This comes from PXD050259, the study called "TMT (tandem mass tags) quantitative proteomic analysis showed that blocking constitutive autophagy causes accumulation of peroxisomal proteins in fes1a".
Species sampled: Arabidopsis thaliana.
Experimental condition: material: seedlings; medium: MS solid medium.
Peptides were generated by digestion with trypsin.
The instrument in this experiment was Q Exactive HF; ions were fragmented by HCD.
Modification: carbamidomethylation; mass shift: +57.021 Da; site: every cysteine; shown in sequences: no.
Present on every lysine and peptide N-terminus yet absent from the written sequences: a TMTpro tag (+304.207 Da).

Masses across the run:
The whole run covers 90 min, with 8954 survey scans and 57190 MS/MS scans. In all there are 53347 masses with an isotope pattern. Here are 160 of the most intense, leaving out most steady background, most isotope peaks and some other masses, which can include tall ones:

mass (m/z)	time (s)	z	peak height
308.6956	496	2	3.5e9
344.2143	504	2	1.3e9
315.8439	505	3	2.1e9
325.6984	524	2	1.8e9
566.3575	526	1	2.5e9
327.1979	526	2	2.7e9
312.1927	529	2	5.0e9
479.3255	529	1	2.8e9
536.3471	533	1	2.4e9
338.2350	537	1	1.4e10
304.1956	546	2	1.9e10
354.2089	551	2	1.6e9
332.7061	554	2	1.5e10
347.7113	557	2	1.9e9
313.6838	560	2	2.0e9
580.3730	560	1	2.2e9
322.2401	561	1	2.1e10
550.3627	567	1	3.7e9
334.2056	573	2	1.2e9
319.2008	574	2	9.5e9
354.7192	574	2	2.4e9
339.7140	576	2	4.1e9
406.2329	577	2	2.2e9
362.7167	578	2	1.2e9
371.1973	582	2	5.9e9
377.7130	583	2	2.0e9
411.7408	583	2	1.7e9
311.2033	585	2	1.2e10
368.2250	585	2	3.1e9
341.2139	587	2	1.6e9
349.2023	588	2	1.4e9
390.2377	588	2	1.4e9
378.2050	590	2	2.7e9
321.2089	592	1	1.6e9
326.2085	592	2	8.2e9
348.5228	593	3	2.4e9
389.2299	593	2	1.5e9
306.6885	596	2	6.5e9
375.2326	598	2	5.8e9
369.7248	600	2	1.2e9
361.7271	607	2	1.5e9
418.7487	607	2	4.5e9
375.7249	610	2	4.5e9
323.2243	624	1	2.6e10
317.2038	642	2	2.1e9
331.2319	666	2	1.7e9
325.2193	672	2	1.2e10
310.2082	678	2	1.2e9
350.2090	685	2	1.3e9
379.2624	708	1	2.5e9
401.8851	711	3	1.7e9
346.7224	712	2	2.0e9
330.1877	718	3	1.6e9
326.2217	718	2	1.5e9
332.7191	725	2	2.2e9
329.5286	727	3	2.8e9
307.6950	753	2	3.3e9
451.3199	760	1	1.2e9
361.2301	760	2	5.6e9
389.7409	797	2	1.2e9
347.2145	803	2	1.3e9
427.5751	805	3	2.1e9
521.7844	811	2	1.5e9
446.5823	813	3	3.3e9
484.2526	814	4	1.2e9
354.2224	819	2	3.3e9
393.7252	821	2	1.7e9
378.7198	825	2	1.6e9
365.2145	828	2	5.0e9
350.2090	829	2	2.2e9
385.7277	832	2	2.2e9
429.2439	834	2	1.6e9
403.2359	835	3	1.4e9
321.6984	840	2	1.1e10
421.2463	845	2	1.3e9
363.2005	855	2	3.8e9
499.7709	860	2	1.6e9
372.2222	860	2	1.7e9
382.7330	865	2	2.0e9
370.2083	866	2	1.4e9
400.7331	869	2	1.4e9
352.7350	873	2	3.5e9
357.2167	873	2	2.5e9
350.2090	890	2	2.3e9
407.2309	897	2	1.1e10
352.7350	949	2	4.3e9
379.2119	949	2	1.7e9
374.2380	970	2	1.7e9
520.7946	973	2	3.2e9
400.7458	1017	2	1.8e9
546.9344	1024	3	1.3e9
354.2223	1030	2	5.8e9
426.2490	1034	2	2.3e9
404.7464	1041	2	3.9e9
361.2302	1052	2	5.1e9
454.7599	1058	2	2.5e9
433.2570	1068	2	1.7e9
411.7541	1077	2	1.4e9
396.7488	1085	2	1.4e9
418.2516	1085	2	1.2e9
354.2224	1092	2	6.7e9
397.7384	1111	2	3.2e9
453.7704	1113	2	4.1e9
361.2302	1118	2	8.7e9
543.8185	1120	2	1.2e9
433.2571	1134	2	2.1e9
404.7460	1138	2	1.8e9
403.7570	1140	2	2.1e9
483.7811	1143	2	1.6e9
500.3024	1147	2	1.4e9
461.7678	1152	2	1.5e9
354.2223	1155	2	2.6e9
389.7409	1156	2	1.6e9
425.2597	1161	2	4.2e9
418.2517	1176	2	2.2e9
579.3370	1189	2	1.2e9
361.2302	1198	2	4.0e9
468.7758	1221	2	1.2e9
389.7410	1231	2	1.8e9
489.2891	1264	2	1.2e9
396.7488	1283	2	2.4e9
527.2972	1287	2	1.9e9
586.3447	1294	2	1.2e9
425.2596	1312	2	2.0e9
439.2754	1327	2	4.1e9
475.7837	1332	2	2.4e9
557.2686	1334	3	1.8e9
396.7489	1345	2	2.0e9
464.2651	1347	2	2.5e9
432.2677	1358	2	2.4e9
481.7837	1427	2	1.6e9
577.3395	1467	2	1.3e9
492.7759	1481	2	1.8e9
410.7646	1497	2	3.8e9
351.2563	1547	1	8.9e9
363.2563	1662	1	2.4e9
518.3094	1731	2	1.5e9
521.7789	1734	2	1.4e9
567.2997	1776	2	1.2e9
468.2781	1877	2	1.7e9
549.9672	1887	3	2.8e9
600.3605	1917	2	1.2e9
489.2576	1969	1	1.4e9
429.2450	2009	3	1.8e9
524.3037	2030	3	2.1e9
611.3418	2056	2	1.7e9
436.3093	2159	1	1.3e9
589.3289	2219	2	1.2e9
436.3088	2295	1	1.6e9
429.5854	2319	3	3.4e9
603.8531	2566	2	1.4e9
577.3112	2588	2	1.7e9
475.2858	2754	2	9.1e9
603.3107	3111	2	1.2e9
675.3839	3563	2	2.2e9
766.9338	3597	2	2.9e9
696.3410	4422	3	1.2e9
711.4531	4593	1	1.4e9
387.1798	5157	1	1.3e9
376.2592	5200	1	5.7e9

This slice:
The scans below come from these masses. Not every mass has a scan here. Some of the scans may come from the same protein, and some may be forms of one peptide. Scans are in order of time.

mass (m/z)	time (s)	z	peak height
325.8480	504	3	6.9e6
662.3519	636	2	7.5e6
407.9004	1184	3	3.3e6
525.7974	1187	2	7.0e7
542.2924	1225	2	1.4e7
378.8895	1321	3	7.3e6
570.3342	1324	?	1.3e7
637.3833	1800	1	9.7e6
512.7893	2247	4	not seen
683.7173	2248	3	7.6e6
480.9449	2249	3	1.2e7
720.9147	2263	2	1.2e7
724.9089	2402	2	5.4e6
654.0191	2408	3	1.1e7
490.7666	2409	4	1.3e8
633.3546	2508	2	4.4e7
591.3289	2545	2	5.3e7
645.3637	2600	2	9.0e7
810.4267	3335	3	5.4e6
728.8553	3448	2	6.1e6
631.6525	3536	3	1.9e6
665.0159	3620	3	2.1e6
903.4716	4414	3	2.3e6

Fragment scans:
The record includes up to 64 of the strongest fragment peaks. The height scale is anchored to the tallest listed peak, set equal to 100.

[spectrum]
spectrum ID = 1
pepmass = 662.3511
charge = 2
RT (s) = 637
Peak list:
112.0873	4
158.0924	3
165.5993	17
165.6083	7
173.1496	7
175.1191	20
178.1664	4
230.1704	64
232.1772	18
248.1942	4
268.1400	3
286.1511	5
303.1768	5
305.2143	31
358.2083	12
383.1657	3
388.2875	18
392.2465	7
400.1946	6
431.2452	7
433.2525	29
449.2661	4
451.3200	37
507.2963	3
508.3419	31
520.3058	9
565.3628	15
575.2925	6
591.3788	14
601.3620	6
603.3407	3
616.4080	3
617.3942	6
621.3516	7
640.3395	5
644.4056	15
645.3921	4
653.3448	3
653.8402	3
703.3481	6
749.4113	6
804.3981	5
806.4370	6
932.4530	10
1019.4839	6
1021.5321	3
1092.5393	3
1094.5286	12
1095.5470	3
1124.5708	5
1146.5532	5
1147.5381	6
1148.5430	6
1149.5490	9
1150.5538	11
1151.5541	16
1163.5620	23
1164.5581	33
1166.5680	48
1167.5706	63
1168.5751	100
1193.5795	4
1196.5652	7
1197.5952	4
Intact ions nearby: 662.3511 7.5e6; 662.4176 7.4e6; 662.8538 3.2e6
Annotation:
tag ion 305.2143
y1 175.1191
y9 932.4530
b3 520.3058
b4 621.3516
b1 392.2465
b5 749.4113
y3-NH3 400.1946
y5 575.2925
b6 806.4370
y6 703.3481
y2-NH3 286.1511
y7 804.3981
y2 303.1768
imm. R-NH3 112.0873
b2 449.2661
precursor-NH3++ 653.8402
y1-NH3 158.0924
precursor-H2O++ 653.3448
b4-H2O 603.3407
b8 1021.5321
Matches: {"SGATQGTNQR": "90%"}
Protein: E3 ubiquitin-protein ligase UPL2 (UPL2, Q8H0T4)

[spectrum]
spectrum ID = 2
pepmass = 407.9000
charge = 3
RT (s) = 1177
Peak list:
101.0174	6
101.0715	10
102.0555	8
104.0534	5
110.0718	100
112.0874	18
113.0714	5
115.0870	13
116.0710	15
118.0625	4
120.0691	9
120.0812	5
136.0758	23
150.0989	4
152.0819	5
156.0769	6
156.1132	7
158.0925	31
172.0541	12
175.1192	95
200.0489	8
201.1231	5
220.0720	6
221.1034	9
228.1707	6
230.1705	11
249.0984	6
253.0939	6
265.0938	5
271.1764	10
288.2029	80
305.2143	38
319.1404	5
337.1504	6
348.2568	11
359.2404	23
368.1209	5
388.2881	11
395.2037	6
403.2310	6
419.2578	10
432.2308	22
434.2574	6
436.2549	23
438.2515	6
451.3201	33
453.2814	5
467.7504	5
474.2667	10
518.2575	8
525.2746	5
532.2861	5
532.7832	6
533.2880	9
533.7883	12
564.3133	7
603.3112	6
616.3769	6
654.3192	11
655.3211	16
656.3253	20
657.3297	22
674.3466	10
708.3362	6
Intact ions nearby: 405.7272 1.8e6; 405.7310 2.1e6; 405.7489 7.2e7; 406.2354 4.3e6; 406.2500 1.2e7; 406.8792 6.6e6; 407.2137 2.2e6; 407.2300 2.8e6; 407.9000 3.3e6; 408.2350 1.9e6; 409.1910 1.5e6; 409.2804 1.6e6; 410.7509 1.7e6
Annotation:
y1 175.1192
y2 288.2029
tag ion 305.2143
y1-NH3 158.0925
y3 359.2404
b5++ 432.2308
imm. R-NH3 112.0874
y6 674.3466
y2-NH3 271.1764
y4 474.2667
imm. E 102.0555
y5 603.3112
b6++ 467.7504
Matches: {"SRAEDALR": "99%"}
Protein: E3 ubiquitin-protein ligase UPL2 (UPL2, Q8H0T4)

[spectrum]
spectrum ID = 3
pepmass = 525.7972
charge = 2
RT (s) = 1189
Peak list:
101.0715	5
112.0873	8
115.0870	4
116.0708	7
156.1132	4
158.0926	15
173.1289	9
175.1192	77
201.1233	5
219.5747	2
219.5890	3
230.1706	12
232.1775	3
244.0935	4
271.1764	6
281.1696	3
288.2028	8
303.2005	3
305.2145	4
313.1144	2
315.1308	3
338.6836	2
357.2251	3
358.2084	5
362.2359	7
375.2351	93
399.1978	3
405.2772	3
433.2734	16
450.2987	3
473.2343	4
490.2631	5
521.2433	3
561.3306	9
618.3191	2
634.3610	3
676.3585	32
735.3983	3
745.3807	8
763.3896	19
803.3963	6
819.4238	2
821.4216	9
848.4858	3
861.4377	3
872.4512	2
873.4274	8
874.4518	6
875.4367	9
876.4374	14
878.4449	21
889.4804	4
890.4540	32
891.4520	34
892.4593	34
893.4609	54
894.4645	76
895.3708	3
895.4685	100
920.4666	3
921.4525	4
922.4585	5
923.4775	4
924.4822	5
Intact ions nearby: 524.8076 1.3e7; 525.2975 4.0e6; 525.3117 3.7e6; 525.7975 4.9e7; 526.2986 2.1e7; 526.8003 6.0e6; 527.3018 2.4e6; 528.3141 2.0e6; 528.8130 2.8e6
Annotation:
y3 375.2351
y1 175.1192
b4 676.3585
b5 763.3896
b2 433.2734
y1-NH3 158.0926
b3 561.3306
b5-H2O 745.3807
y2 288.2028
imm. R-NH3 112.0873
b1 362.2359
y2-NH3 271.1764
y4 490.2631
imm. Q 101.0715
y3-NH3 358.2084
y4-NH3 473.2343
tag ion 305.2145
a5 735.3983
a2 405.2772
y3-H2O 357.2251
AQD internal 315.1308
y5 618.3191
Matches: {"GAQDSLR": "99%"}
Protein: COP9 signalosome complex subunit 3 (AT9943_LOCUS19111, A0A7G2FEI6)

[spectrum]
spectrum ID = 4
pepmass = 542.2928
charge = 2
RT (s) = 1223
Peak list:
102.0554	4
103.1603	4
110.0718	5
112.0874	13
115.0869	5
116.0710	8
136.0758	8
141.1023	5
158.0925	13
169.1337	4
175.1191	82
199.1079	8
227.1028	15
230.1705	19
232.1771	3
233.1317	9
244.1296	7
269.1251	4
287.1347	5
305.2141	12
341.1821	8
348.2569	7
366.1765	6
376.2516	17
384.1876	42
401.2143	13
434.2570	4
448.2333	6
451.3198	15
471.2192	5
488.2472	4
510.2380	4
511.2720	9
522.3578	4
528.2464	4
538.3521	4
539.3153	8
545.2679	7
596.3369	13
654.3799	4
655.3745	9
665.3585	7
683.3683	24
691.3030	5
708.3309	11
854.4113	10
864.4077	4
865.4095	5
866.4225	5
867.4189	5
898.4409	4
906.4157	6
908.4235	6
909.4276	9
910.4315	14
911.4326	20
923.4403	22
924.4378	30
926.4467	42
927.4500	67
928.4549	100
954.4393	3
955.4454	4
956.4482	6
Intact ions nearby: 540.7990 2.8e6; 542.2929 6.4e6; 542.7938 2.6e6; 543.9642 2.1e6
Annotation:
y1 175.1191
y3-NH3 384.1876
b4 683.3683
b1 376.2516
y3 401.2143
y1-NH3 158.0925
b3 596.3369
imm. R-NH3 112.0874
tag ion 305.2141
y6 708.3309
a4 655.3745
imm. Y 136.0758
b2 539.3153
a1 348.2569
b4-H2O 665.3585
y5 545.2679
y4-NH3 471.2192
y2-NH3 287.1347
y6-NH3 691.3030
y5-NH3 528.2464
y4 488.2472
imm. E 102.0554
Matches: {"AYGSPER": "99%"}
Protein: E3 ubiquitin-protein ligase UPL2 (UPL2, Q8H0T4)

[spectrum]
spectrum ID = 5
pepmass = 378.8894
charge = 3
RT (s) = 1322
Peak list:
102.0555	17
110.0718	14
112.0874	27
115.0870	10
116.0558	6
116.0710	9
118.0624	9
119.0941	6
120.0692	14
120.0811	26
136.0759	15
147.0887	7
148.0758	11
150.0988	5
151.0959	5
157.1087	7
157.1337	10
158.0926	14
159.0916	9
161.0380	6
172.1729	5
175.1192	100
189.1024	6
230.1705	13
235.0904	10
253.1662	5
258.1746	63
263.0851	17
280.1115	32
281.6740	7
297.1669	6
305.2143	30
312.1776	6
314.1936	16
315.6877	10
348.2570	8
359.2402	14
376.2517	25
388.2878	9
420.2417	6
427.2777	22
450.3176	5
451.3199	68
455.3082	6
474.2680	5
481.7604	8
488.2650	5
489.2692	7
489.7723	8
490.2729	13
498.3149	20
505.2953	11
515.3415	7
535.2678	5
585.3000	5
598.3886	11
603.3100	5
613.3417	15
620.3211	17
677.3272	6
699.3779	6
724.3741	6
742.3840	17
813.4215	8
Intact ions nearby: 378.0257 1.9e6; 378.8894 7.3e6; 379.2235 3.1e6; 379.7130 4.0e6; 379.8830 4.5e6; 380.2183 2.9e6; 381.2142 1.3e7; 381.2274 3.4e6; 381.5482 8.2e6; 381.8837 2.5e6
Annotation:
y1 175.1192
y4++ 258.1746
tag ion 305.2143
imm. R-NH3 112.0874
b1 376.2517
y3-NH3 427.2777
y4-NH3 498.3149
imm. E 102.0555
b3 620.3211
y6-NH3 742.3840
y2-NH3 314.1936
y5-NH3 613.3417
y1-NH3 158.0926
b2 505.2953
y5++ 315.6877
a1 348.2570
y1-H2O 157.1087
y4 515.3415
Matches: {"AEDALRR": "95%"}
Protein: E3 ubiquitin-protein ligase UPL2 (UPL2, Q8H0T4) (or a close relative)

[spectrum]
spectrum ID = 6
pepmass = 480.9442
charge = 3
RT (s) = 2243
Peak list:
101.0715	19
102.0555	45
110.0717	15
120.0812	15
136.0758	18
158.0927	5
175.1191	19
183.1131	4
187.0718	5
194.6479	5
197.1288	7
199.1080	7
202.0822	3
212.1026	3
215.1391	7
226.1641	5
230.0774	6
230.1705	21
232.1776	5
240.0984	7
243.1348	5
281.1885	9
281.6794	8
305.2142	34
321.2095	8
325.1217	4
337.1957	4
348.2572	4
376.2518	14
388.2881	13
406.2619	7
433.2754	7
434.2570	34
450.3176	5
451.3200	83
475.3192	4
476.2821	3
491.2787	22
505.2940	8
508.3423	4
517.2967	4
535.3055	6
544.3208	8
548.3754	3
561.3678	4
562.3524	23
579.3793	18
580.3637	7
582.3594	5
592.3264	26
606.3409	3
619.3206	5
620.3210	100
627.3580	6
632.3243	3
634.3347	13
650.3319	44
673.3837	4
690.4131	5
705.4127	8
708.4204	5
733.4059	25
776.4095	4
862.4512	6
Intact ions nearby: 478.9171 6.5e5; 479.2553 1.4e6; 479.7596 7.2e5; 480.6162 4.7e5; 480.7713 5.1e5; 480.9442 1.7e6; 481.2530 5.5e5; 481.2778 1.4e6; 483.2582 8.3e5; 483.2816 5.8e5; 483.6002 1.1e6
Annotation:
b3 620.3210
y1 451.3200
imm. E 102.0555
tag ion 305.2142
b1 434.2570
a3 592.3264
b4 733.4059
y2-NH3 562.3524
b2 491.2787
imm. Q 101.0715
y2 579.3793
a4 705.4127
y2-NH3++ 281.6794
EL-CO internal 215.1391
a1 406.2619
b5 862.4512
EL internal 243.1348
y3 708.4204
y1++ 226.1641
GE internal 187.0718
y3-H2O 690.4131
y2-H2O 561.3678
Matches: {"EGELEQK": "98%"}
Protein: Monothiol glutaredoxin-S15, mitochondrial (GRXS15, Q8LBK6)

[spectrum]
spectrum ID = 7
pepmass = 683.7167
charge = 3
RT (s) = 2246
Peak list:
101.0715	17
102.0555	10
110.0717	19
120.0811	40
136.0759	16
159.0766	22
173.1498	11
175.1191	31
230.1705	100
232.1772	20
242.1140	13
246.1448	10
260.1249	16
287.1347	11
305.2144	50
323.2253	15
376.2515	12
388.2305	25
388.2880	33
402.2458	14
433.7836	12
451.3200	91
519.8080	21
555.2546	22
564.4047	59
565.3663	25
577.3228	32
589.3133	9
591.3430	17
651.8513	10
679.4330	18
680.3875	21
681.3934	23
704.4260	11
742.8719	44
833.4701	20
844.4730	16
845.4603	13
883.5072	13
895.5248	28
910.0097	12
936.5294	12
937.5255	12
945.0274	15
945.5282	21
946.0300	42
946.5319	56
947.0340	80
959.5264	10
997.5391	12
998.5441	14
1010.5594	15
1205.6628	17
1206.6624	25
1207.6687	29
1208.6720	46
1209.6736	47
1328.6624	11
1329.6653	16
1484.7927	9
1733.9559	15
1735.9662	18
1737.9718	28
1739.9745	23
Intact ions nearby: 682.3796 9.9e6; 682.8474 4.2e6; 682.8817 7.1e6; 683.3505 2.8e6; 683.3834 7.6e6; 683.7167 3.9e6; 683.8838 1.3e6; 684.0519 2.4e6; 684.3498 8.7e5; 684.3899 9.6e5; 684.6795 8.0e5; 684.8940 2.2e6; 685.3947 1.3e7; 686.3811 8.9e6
Annotation:
y1 451.3200
y2 564.4047
tag ion 305.2144
b8++ 742.8719
b5++ 577.3228
b4++ 519.8080
y3 679.4330
b2++ 433.7836
imm. E 102.0555
Matches: {"KEGDDSEDLK isolated at M+1": "99%"}
Protein: COP9 signalosome complex subunit 3 (AT9943_LOCUS19111, A0A7G2FEI6)

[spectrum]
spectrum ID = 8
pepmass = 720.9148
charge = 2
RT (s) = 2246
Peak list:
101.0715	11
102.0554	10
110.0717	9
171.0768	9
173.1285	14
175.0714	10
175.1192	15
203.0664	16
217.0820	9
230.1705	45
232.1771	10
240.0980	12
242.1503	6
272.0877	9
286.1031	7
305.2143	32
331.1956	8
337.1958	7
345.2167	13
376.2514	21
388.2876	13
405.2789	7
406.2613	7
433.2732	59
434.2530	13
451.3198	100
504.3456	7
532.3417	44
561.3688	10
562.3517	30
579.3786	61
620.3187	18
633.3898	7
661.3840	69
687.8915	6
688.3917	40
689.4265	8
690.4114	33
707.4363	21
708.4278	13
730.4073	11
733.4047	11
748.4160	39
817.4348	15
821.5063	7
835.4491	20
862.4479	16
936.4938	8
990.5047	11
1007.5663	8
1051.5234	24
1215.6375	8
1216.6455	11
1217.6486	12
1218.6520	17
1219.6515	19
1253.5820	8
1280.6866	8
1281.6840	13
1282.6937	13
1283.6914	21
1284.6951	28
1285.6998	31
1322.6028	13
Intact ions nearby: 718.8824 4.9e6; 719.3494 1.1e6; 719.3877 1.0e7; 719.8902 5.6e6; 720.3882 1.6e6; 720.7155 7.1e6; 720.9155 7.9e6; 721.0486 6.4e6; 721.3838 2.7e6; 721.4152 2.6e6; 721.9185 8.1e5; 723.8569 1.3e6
The same neutral mass as scan 6, in a different charge state and at about the same time. The peaks in common include scan 6's b1, b3, b4, b5, y1, y2 and y3.
Annotation:
y1 451.3198
y2 579.3786
y3-H2O 690.4114
tag ion 305.2143
y2-NH3 562.3517
b3 620.3187
b5 862.4479
b1 434.2530
y3 708.4278
b4 733.4047
imm. Q 101.0715
b6 990.5047
y2-H2O 561.3688
imm. E 102.0554
y6 1007.5663
a1 406.2613
y4 821.5063
Matches: {"EGELEQK": "99%"}
Protein: Monothiol glutaredoxin-S15, mitochondrial (GRXS15, Q8LBK6)

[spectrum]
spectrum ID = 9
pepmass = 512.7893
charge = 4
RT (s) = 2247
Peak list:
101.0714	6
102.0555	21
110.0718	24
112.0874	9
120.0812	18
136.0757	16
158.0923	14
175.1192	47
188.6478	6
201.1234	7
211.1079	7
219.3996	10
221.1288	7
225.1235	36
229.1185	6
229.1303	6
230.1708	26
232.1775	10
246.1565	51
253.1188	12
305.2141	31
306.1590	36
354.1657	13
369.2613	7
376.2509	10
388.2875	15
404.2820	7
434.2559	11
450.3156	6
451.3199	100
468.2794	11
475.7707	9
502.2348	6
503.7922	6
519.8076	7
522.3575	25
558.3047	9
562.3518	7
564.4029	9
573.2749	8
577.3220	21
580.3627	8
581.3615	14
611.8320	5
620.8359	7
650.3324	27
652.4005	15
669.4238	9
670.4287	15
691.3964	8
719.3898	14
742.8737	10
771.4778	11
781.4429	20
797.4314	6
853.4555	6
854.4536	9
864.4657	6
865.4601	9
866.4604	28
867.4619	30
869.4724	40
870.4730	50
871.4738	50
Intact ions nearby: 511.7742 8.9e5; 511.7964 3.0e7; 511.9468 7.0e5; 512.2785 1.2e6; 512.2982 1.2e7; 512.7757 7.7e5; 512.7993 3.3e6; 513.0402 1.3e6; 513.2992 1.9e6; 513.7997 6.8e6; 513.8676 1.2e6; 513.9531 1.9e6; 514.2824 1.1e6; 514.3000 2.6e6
Annotation:
y1 451.3199
tag ion 305.2141
imm. E 102.0555
b5++ 577.3220
b8++ 742.8737
y2 564.4029
b4++ 519.8076
b1++ 369.2613
b6++ 620.8359
b6-H2O++ 611.8320
Matches: {"KEGDDSEDLK": "99%"}
Protein: COP9 signalosome complex subunit 3 (AT9943_LOCUS19111, A0A7G2FEI6)

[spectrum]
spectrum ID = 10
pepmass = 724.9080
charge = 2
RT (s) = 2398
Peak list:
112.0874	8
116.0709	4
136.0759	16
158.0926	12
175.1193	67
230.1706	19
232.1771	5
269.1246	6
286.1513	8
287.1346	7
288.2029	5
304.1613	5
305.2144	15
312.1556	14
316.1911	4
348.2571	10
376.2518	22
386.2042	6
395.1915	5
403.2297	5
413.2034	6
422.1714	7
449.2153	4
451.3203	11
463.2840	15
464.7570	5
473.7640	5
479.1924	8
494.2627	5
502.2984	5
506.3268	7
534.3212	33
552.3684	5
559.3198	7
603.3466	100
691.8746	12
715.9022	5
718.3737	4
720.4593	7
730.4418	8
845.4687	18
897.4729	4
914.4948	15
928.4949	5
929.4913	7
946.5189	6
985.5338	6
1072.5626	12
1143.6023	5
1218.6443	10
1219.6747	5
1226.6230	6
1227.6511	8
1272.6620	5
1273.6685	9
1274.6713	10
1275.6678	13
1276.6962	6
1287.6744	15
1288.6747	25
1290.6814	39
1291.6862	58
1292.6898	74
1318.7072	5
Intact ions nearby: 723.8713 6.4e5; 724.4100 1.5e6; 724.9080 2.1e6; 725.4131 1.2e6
Annotation:
y5 603.3466
y1 175.1193
b3 534.3212
b1 376.2518
b6 845.4687
b2 463.2840
y8 914.4948
tag ion 305.2144
PVD internal 312.1556
y10 1072.5626
y1-NH3 158.0926
a1 348.2571
imm. R-NH3 112.0874
y2-H2O 286.1513
b5 730.4418
y2-NH3 287.1346
a3 506.3268
y9 985.5338
b7 946.5189
PVDT internal 413.2034
y3-NH3 386.2042
y4 502.2984
y3 403.2297
y2 304.1613
y6 718.3737
y8-NH3 897.4729
Matches: {"ASAPVDTVVER isolated at M+1": "99%"}
Protein: E3 ubiquitin-protein ligase UPL2 (UPL2, Q8H0T4)

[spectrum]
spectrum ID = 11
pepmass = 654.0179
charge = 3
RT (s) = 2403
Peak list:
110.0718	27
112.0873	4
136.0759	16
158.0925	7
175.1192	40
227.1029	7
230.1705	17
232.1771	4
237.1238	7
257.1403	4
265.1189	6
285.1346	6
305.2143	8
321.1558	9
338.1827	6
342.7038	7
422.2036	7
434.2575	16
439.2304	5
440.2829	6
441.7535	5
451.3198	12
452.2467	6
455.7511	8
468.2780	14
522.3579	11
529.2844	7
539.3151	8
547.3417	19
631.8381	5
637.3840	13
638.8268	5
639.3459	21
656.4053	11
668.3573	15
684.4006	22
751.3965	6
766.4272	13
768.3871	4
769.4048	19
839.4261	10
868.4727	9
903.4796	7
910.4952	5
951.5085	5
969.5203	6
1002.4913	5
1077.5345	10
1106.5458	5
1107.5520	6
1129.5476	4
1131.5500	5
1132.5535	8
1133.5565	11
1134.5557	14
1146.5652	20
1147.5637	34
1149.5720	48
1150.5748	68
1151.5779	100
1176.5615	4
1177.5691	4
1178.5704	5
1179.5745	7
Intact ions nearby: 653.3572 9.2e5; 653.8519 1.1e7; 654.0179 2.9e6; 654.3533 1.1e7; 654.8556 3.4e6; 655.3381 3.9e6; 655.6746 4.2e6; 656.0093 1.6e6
Annotation:
imm. H 110.0718
b3 684.4006
b2 547.3417
b1 434.2575
y4 766.4272
y3 637.3840
y1 451.3198
y2 522.3579
a3 656.4053
tag ion 305.2143
b5++ 455.7511
b3++ 342.7038
b6++ 529.2844
y5 903.4796
y5++ 452.2467
b5 910.4952
y8++ 638.8268
Matches: {"ELHPEFHEDAK": "99%"}
Protein: Large ribosomal subunit protein bL31c (RPL31, Q9FWS4)
Likely interfering peptide: YAETVTYR, 2+, precursor 653.85. Ions: y1 175.1192, y2 338.1827, y3 439.2304, b2 539.3151, y5 639.3459, b3 668.3573, y6 768.3871, b4 769.4048, y7 839.4261, b5 868.4727, b6 969.5203

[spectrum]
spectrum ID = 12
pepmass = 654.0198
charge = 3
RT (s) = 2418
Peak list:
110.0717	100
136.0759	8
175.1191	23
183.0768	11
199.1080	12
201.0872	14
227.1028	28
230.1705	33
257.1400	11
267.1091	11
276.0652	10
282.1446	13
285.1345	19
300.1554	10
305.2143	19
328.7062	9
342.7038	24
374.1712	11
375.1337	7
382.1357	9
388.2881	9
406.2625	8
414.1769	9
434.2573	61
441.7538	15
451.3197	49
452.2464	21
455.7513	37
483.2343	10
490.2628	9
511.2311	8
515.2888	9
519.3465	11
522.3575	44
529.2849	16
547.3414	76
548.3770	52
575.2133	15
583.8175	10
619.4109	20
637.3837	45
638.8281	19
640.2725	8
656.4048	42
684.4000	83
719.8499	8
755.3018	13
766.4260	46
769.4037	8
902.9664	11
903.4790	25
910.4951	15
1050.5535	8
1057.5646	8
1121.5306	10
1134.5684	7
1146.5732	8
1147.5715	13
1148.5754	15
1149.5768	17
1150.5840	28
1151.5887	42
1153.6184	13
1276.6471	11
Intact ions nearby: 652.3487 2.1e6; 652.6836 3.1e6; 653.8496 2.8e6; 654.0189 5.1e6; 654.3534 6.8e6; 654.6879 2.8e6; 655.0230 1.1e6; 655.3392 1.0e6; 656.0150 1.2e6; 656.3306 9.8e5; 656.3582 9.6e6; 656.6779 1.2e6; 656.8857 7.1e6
Same precursor as scan 11 and at about the same time. The peaks in common include scan 11's b6++, y1, y2, y3, y4, y5, y5++ and y8++.
Annotation:
imm. H 110.0717
b3 684.4000
b2 547.3414
b1 434.2573
y1 451.3197
y4 766.4260
y3 637.3837
y2 522.3575
a3 656.4048
b5++ 455.7513
PE internal 227.1028
y5 903.4790
b3++ 342.7038
y5++ 452.2464
tag ion 305.2143
FH internal 285.1345
y8++ 638.8281
b6++ 529.2849
b5 910.4951
PEFHED internal 755.3018
PE-CO internal 199.1080
y8 1276.6471
a2 519.3465
FH-CO internal 257.1400
PEF internal 374.1712
HE internal 267.1091
EFH internal 414.1769
HED internal 382.1357
PEFHE internal 640.2725
b9++ 719.8499
a1 406.2625
b6 1057.5646
HPEF internal 511.2311
y6 1050.5535
Matches: {"ELHPEFHEDAK": "99%"}
Protein: Large ribosomal subunit protein bL31c (RPL31, Q9FWS4)

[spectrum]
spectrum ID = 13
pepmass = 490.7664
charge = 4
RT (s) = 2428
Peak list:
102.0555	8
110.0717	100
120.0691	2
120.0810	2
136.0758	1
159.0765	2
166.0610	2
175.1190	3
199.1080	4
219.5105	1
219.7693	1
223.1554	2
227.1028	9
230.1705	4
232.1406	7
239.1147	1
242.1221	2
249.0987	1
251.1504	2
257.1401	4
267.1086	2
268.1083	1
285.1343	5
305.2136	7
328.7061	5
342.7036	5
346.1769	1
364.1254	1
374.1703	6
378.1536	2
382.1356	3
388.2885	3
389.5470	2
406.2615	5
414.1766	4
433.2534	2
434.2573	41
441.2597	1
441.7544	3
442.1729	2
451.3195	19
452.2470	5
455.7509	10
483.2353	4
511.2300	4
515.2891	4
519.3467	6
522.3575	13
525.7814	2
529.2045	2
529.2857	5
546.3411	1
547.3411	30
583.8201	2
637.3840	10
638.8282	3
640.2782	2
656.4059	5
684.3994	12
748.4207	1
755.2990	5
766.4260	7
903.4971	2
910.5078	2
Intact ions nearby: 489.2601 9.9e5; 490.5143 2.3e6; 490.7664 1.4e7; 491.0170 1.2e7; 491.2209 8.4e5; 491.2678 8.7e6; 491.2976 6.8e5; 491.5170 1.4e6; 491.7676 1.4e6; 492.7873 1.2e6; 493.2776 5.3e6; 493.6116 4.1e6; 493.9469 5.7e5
The same neutral mass as scan 12, at another charge and at about the same time. Recurring here: scan 12's b5++, b6++, y1, y2, y3, y4, y5++ and y8++.
Annotation:
imm. H 110.0717
b1 434.2573
b2 547.3411
y1 451.3195
y2 522.3575
b3 684.3994
b5++ 455.7509
y3 637.3840
PE internal 227.1028
imm. E 102.0555
y4 766.4260
tag ion 305.2136
a2 519.3467
PEF internal 374.1703
a3 656.4059
b3++ 342.7036
PEFHED internal 755.2990
b6++ 529.2857
a1 406.2615
FH internal 285.1343
y5++ 452.2470
PE-CO internal 199.1080
EFH internal 414.1766
HPEF internal 511.2300
FH-CO internal 257.1401
HED internal 382.1356
y8++ 638.8282
LH internal 251.1504
imm. F 120.0810
HE internal 267.1086
y6++ 525.7814
LH-CO internal 223.1554
FHED internal 529.2045
HE-CO internal 239.1147
HED-H2O internal 364.1254
HE-H2O internal 249.0987
y4-H2O 748.4207
Matches: {"ELHPEFHEDAK": "99%"}
Protein: Large ribosomal subunit protein bL31c (RPL31, Q9FWS4)

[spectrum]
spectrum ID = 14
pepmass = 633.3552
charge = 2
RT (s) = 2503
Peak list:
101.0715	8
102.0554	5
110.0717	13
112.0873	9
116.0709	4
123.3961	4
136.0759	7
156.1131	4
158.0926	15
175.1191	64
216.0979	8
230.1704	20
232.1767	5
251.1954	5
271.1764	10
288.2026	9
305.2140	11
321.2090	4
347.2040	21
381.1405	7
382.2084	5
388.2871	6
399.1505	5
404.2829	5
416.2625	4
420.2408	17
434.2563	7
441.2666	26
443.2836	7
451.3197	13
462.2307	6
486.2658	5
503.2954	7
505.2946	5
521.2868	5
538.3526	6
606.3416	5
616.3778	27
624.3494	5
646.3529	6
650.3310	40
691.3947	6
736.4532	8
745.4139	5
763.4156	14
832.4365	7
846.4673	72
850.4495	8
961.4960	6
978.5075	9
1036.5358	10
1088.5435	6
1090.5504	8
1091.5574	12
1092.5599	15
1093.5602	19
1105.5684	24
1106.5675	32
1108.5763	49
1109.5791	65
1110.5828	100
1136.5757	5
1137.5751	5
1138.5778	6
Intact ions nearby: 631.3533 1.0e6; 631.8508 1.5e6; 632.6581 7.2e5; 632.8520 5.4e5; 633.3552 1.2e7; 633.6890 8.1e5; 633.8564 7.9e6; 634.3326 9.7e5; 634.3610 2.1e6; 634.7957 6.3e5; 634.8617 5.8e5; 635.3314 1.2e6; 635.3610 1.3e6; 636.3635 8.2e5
Annotation:
y7 846.4673
y1 175.1191
b3 650.3310
y5 616.3778
b1 420.2408
y1-NH3 158.0926
b4 763.4156
tag ion 305.2140
y2-NH3 271.1764
b6 978.5075
imm. R-NH3 112.0873
y2 288.2026
b5 850.4495
imm. Q 101.0715
y4 503.2954
b5-H2O 832.4365
b2 521.2868
precursor-H2O++ 624.3494
y6 745.4139
imm. E 102.0554
y4-NH3 486.2658
y3 416.2625
Matches: {"DTEISQLR": "99%"}
Protein: E3 ubiquitin-protein ligase UPL2 (UPL2, Q8H0T4) (or a close relative)

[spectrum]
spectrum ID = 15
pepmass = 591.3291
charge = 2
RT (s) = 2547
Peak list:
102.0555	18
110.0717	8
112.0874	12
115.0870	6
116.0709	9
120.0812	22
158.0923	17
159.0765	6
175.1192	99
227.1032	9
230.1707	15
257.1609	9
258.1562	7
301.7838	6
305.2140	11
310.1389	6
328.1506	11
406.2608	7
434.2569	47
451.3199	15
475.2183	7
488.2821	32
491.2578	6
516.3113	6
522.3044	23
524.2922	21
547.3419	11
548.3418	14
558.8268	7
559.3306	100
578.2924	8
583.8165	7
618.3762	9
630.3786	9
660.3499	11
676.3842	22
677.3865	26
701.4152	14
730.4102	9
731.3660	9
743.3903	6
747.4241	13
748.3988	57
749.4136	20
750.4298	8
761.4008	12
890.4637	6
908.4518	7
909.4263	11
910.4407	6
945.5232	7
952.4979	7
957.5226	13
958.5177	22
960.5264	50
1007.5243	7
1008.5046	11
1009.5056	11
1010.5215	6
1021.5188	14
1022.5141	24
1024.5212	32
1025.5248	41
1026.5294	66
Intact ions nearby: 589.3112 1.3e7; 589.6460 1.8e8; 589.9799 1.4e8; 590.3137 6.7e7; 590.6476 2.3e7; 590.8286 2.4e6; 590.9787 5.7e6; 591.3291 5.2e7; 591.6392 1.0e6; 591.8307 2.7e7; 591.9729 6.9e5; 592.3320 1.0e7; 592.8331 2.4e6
Annotation:
y1 175.1192
y6 748.3988
b1 434.2569
y4 522.3044
imm. F 120.0812
imm. E 102.0555
y1-NH3 158.0923
b4 761.4008
imm. R-NH3 112.0874
tag ion 305.2140
b3 660.3499
PET internal 328.1506
y2-NH3 257.1609
y6-NH3 731.3660
PETF internal 475.2183
a1 406.2608
b4-H2O 743.3903
b5-H2O 890.4637
PET-H2O internal 310.1389
Matches: {"EPETFVR": "95%"}
Protein: E3 ubiquitin-protein ligase UPL2 (UPL2, Q8H0T4) (or a close relative)

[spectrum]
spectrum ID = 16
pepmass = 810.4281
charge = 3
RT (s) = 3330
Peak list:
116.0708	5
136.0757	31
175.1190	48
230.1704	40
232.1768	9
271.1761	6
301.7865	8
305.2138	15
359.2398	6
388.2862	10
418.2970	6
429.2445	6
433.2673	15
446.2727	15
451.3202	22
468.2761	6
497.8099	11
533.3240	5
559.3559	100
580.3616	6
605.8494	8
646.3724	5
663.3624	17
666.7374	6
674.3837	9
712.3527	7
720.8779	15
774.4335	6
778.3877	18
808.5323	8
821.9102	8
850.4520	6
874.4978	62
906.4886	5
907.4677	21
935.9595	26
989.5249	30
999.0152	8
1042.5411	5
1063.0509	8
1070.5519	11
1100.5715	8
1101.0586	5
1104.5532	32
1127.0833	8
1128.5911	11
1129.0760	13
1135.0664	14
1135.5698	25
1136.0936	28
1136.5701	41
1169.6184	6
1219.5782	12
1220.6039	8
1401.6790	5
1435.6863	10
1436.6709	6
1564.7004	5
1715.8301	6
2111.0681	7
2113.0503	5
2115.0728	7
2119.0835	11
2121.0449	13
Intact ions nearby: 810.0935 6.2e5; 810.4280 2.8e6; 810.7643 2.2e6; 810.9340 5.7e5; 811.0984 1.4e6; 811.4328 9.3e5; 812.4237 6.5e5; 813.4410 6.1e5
Annotation:
y5 559.3559
y8 874.4978
y1 175.1190
y10 1104.5532
y9 989.5249
b11++ 935.9595
b8++ 778.3877
b6++ 663.3624
b7++ 720.8779
tag ion 305.2138
y4 446.2727
y11 1219.5782
b3++ 497.8099
y6 674.3837
b9++ 821.9102
b5++ 605.8494
y3 359.2398
y4-NH3 429.2445
y2-NH3 271.1761
y14 1564.7004
Matches: {"QKESEDDDSLDISAIR": "99%"}
Protein: Translation initiation factor IF3-4, chloroplastic (IF3-4, Q94B52)

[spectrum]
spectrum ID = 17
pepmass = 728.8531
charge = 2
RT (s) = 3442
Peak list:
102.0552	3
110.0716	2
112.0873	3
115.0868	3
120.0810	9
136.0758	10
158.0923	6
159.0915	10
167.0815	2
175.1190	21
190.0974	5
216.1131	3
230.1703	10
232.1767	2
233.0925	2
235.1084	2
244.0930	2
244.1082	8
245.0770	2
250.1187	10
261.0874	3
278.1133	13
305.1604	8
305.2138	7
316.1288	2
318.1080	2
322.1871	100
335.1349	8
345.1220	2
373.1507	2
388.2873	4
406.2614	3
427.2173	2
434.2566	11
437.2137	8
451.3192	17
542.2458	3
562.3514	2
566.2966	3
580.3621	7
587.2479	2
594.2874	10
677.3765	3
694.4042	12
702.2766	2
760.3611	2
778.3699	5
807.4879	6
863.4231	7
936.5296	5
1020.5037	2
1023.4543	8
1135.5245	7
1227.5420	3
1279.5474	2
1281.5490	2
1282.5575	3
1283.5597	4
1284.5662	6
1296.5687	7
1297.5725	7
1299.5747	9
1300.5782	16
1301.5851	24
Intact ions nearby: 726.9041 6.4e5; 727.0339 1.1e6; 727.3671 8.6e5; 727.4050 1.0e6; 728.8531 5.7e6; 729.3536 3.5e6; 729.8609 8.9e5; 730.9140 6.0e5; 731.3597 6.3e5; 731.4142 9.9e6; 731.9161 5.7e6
Annotation:
y2 322.1871
y1 175.1190
b1 434.2566
b2 594.2874
imm. F 120.0810
y2-NH3 305.1604
y8 1023.4543
y3 437.2137
y7 863.4231
b7 1135.5245
tag ion 305.2138
y1-NH3 158.0923
b4 778.3699
a1 406.2614
imm. R-NH3 112.0873
imm. E 102.0552
a2 566.2966
PSLED internal 542.2458
PSLE internal 427.2173
b4-H2O 760.3611
b6 1020.5037
CPS internal 345.1220
ED internal 245.0770
Matches: {"ECPSLEDFR": "90%"}
Protein: RAN GTPase-activating protein 1 (RANGAP1, Q9LE82)

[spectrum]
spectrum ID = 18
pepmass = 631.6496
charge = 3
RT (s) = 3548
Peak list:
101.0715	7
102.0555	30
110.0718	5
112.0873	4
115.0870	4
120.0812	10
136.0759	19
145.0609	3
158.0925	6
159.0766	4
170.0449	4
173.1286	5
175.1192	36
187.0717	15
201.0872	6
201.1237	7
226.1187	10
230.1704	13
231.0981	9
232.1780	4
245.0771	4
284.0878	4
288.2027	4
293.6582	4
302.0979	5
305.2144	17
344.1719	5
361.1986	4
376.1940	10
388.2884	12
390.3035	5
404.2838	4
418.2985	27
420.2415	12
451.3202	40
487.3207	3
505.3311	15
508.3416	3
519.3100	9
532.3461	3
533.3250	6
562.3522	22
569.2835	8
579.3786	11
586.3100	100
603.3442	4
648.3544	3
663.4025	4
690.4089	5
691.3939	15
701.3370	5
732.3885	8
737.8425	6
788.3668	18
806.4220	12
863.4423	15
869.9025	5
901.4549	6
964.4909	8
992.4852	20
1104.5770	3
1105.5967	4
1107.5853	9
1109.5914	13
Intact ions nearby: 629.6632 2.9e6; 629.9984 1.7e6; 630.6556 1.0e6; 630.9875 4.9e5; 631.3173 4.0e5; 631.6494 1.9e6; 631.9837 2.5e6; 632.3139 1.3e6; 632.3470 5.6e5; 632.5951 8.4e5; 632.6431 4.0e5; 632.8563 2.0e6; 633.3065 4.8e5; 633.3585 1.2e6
Annotation:
y4 586.3100
y1 175.1192
imm. E 102.0555
b1 418.2985
b3 562.3522
b7 992.4852
y6 788.3668
tag ion 305.2144
b6 863.4423
b4 691.3939
b2 505.3311
GE internal 187.0717
b5 806.4220
PQ internal 226.1187
a7 964.4909
y4-NH3 569.2835
imm. Q 101.0715
IS internal 201.1237
y1-NH3 158.0925
y7 901.4549
a1 390.3035
GED internal 302.0979
y2-NH3 344.1719
IS-CO internal 173.1286
y5 701.3370
imm. R-NH3 112.0873
GE-CO internal 159.0766
y4++ 293.6582
y2 361.1986
ED internal 245.0771
GED-H2O internal 284.0878
a4 663.4025
b2-H2O 487.3207
SG internal 145.0609
Matches: {"LSGEDGEISDPQWR": "99%"}
Protein: Nuclear pore complex protein NUP85 (NUP85, Q8RXH2)

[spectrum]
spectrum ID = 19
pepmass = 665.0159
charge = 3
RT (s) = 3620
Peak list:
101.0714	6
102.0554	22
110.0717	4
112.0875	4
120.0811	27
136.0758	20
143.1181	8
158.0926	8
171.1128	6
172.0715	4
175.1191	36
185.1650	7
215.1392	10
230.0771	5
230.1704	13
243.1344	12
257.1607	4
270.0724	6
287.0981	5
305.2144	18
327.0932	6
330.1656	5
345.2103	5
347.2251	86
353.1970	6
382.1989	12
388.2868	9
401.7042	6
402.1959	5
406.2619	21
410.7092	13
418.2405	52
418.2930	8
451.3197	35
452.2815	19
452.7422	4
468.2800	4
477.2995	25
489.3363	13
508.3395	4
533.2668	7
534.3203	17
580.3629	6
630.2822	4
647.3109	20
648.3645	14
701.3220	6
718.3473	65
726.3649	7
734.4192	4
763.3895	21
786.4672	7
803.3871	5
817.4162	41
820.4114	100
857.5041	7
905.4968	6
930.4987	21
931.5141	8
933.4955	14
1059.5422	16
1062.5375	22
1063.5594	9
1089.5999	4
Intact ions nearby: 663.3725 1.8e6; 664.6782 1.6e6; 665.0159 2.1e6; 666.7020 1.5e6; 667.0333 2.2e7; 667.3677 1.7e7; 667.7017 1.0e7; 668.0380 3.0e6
Annotation:
b6 820.4114
y7 718.3473
y4 418.2405
y8 817.4162
y1 175.1191
b2 477.2995
imm. E 102.0554
b8 1062.5375
y9 930.4987
b1 406.2619
b5 763.3895
y6 647.3109
tag ion 305.2144
b3 534.3203
y10 1059.5422
b4 648.3645
b7 933.4955
LE internal 243.1344
LE-CO internal 215.1392
GL-CO internal 143.1181
y1-NH3 158.0926
y5 533.2668
a7 905.4968
y7-NH3 701.3220
GL internal 171.1128
GND internal 287.0981
b6-NH3 803.3871
ND internal 230.0771
imm. R-NH3 112.0875
y6-NH3 630.2822
y2-NH3 257.1607
GN internal 172.0715
Matches: {"TAGNDGLELVANDSGVR isolated at M+1": "99%"}
Protein: At5g02890 (At5g02890, Q9LYZ6)

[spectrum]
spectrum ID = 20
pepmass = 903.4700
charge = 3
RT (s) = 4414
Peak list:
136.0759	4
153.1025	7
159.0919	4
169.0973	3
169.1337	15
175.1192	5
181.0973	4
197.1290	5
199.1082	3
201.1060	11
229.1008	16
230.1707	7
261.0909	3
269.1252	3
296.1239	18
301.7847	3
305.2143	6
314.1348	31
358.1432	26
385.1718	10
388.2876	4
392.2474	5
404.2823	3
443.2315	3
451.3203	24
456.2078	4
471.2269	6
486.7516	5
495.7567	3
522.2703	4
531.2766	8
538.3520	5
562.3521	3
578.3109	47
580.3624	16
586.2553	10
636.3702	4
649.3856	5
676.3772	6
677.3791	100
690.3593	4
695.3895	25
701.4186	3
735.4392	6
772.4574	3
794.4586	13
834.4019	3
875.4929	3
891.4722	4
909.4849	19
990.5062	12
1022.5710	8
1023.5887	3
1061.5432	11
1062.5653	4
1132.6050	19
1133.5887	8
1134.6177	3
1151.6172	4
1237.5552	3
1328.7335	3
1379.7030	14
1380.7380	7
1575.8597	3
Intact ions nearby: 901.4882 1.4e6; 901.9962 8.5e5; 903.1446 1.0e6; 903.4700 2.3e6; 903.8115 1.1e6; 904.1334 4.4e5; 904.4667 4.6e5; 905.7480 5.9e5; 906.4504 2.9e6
Annotation:
b4 677.3791
b3 578.3109
PTD internal 314.1348
PME internal 358.1432
y3 695.3895
y1 451.3203
y5 909.4849
PTD-H2O internal 296.1239
PM internal 229.1008
y2 580.3624
VP-CO internal 169.1337
y9 1379.7030
y4 794.4586
b7 990.5062
PM-CO internal 201.1060
b8 1061.5432
PMEID internal 586.2553
PTDA internal 385.1718
y6 1022.5710
tag ion 305.2143
PMEI internal 471.2269
a4 649.3856
VP internal 197.1290
b1 392.2474
y9++ 690.3593
y7 1151.6172
PT-H2O internal 181.0973
y5-H2O 891.4722
PTDAA internal 456.2078
ME internal 261.0909
AP internal 169.0973
y2-H2O 562.3521
PT internal 199.1082
Matches: {"SADVPTDAAPVPMEIDVDEK isolated at M+1": "99%"}
Protein: E3 ubiquitin-protein ligase UPL2 (UPL2, Q8H0T4)

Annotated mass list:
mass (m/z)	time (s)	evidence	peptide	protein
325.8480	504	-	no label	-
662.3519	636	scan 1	SGATQGTNQR	UPL2
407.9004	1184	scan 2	SRAEDALR	UPL2
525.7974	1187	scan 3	GAQDSLR	COP9 signalosome complex subunit 3 (A0A7G2FEI6)
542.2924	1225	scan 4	AYGSPER	UPL2
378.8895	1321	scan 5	AEDALRR	UPL2 (or a close relative)
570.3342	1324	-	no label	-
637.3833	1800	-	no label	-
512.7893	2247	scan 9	KEGDDSEDLK	COP9 signalosome complex subunit 3 (A0A7G2FEI6)
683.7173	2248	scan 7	KEGDDSEDLK isolated at M+1	COP9 signalosome complex subunit 3 (A0A7G2FEI6)
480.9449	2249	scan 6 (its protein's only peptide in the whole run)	EGELEQK	GRXS15 (rests on one peptide)
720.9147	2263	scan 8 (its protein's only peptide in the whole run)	EGELEQK	GRXS15 (rests on one peptide)
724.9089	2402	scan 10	ASAPVDTVVER isolated at M+1	UPL2
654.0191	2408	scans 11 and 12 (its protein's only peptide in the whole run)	ELHPEFHEDAK	RPL31 (rests on one peptide)
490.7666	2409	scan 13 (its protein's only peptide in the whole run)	ELHPEFHEDAK	RPL31 (rests on one peptide)
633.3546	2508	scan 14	DTEISQLR	UPL2 (or a close relative)
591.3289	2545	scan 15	EPETFVR	UPL2 (or a close relative)
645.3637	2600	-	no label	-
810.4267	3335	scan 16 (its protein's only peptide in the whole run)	QKESEDDDSLDISAIR	IF3-4 (rests on one peptide)
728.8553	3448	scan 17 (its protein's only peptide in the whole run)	ECPSLEDFR	RANGAP1 (rests on one peptide)
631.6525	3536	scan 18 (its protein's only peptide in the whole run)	LSGEDGEISDPQWR	NUP85 (rests on one peptide)
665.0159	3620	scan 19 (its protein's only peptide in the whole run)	TAGNDGLELVANDSGVR isolated at M+1	At5g02890 (Q9LYZ6) (rests on one peptide)
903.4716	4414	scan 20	SADVPTDAAPVPMEIDVDEK isolated at M+1	UPL2

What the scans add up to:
- Scans 1, 2, 4, 5, 10, 14, 15 and 20: 8 peptides of E3 ubiquitin-protein ligase UPL2 (UPL2, Q8H0T4). These scans cover residues 678-697, 1202-1208, 1257-1266, 1288-1296, 1829-1836, 2408-2418 and 3612-3618 of its 3658 residues. 3 of the peptides could also come from a close relative.
- Scans 3, 7 and 9: 2 peptides of COP9 signalosome complex subunit 3 (AT9943_LOCUS19111, A0A7G2FEI6). These scans cover residues 34-40 and 482-491 of its 921 residues.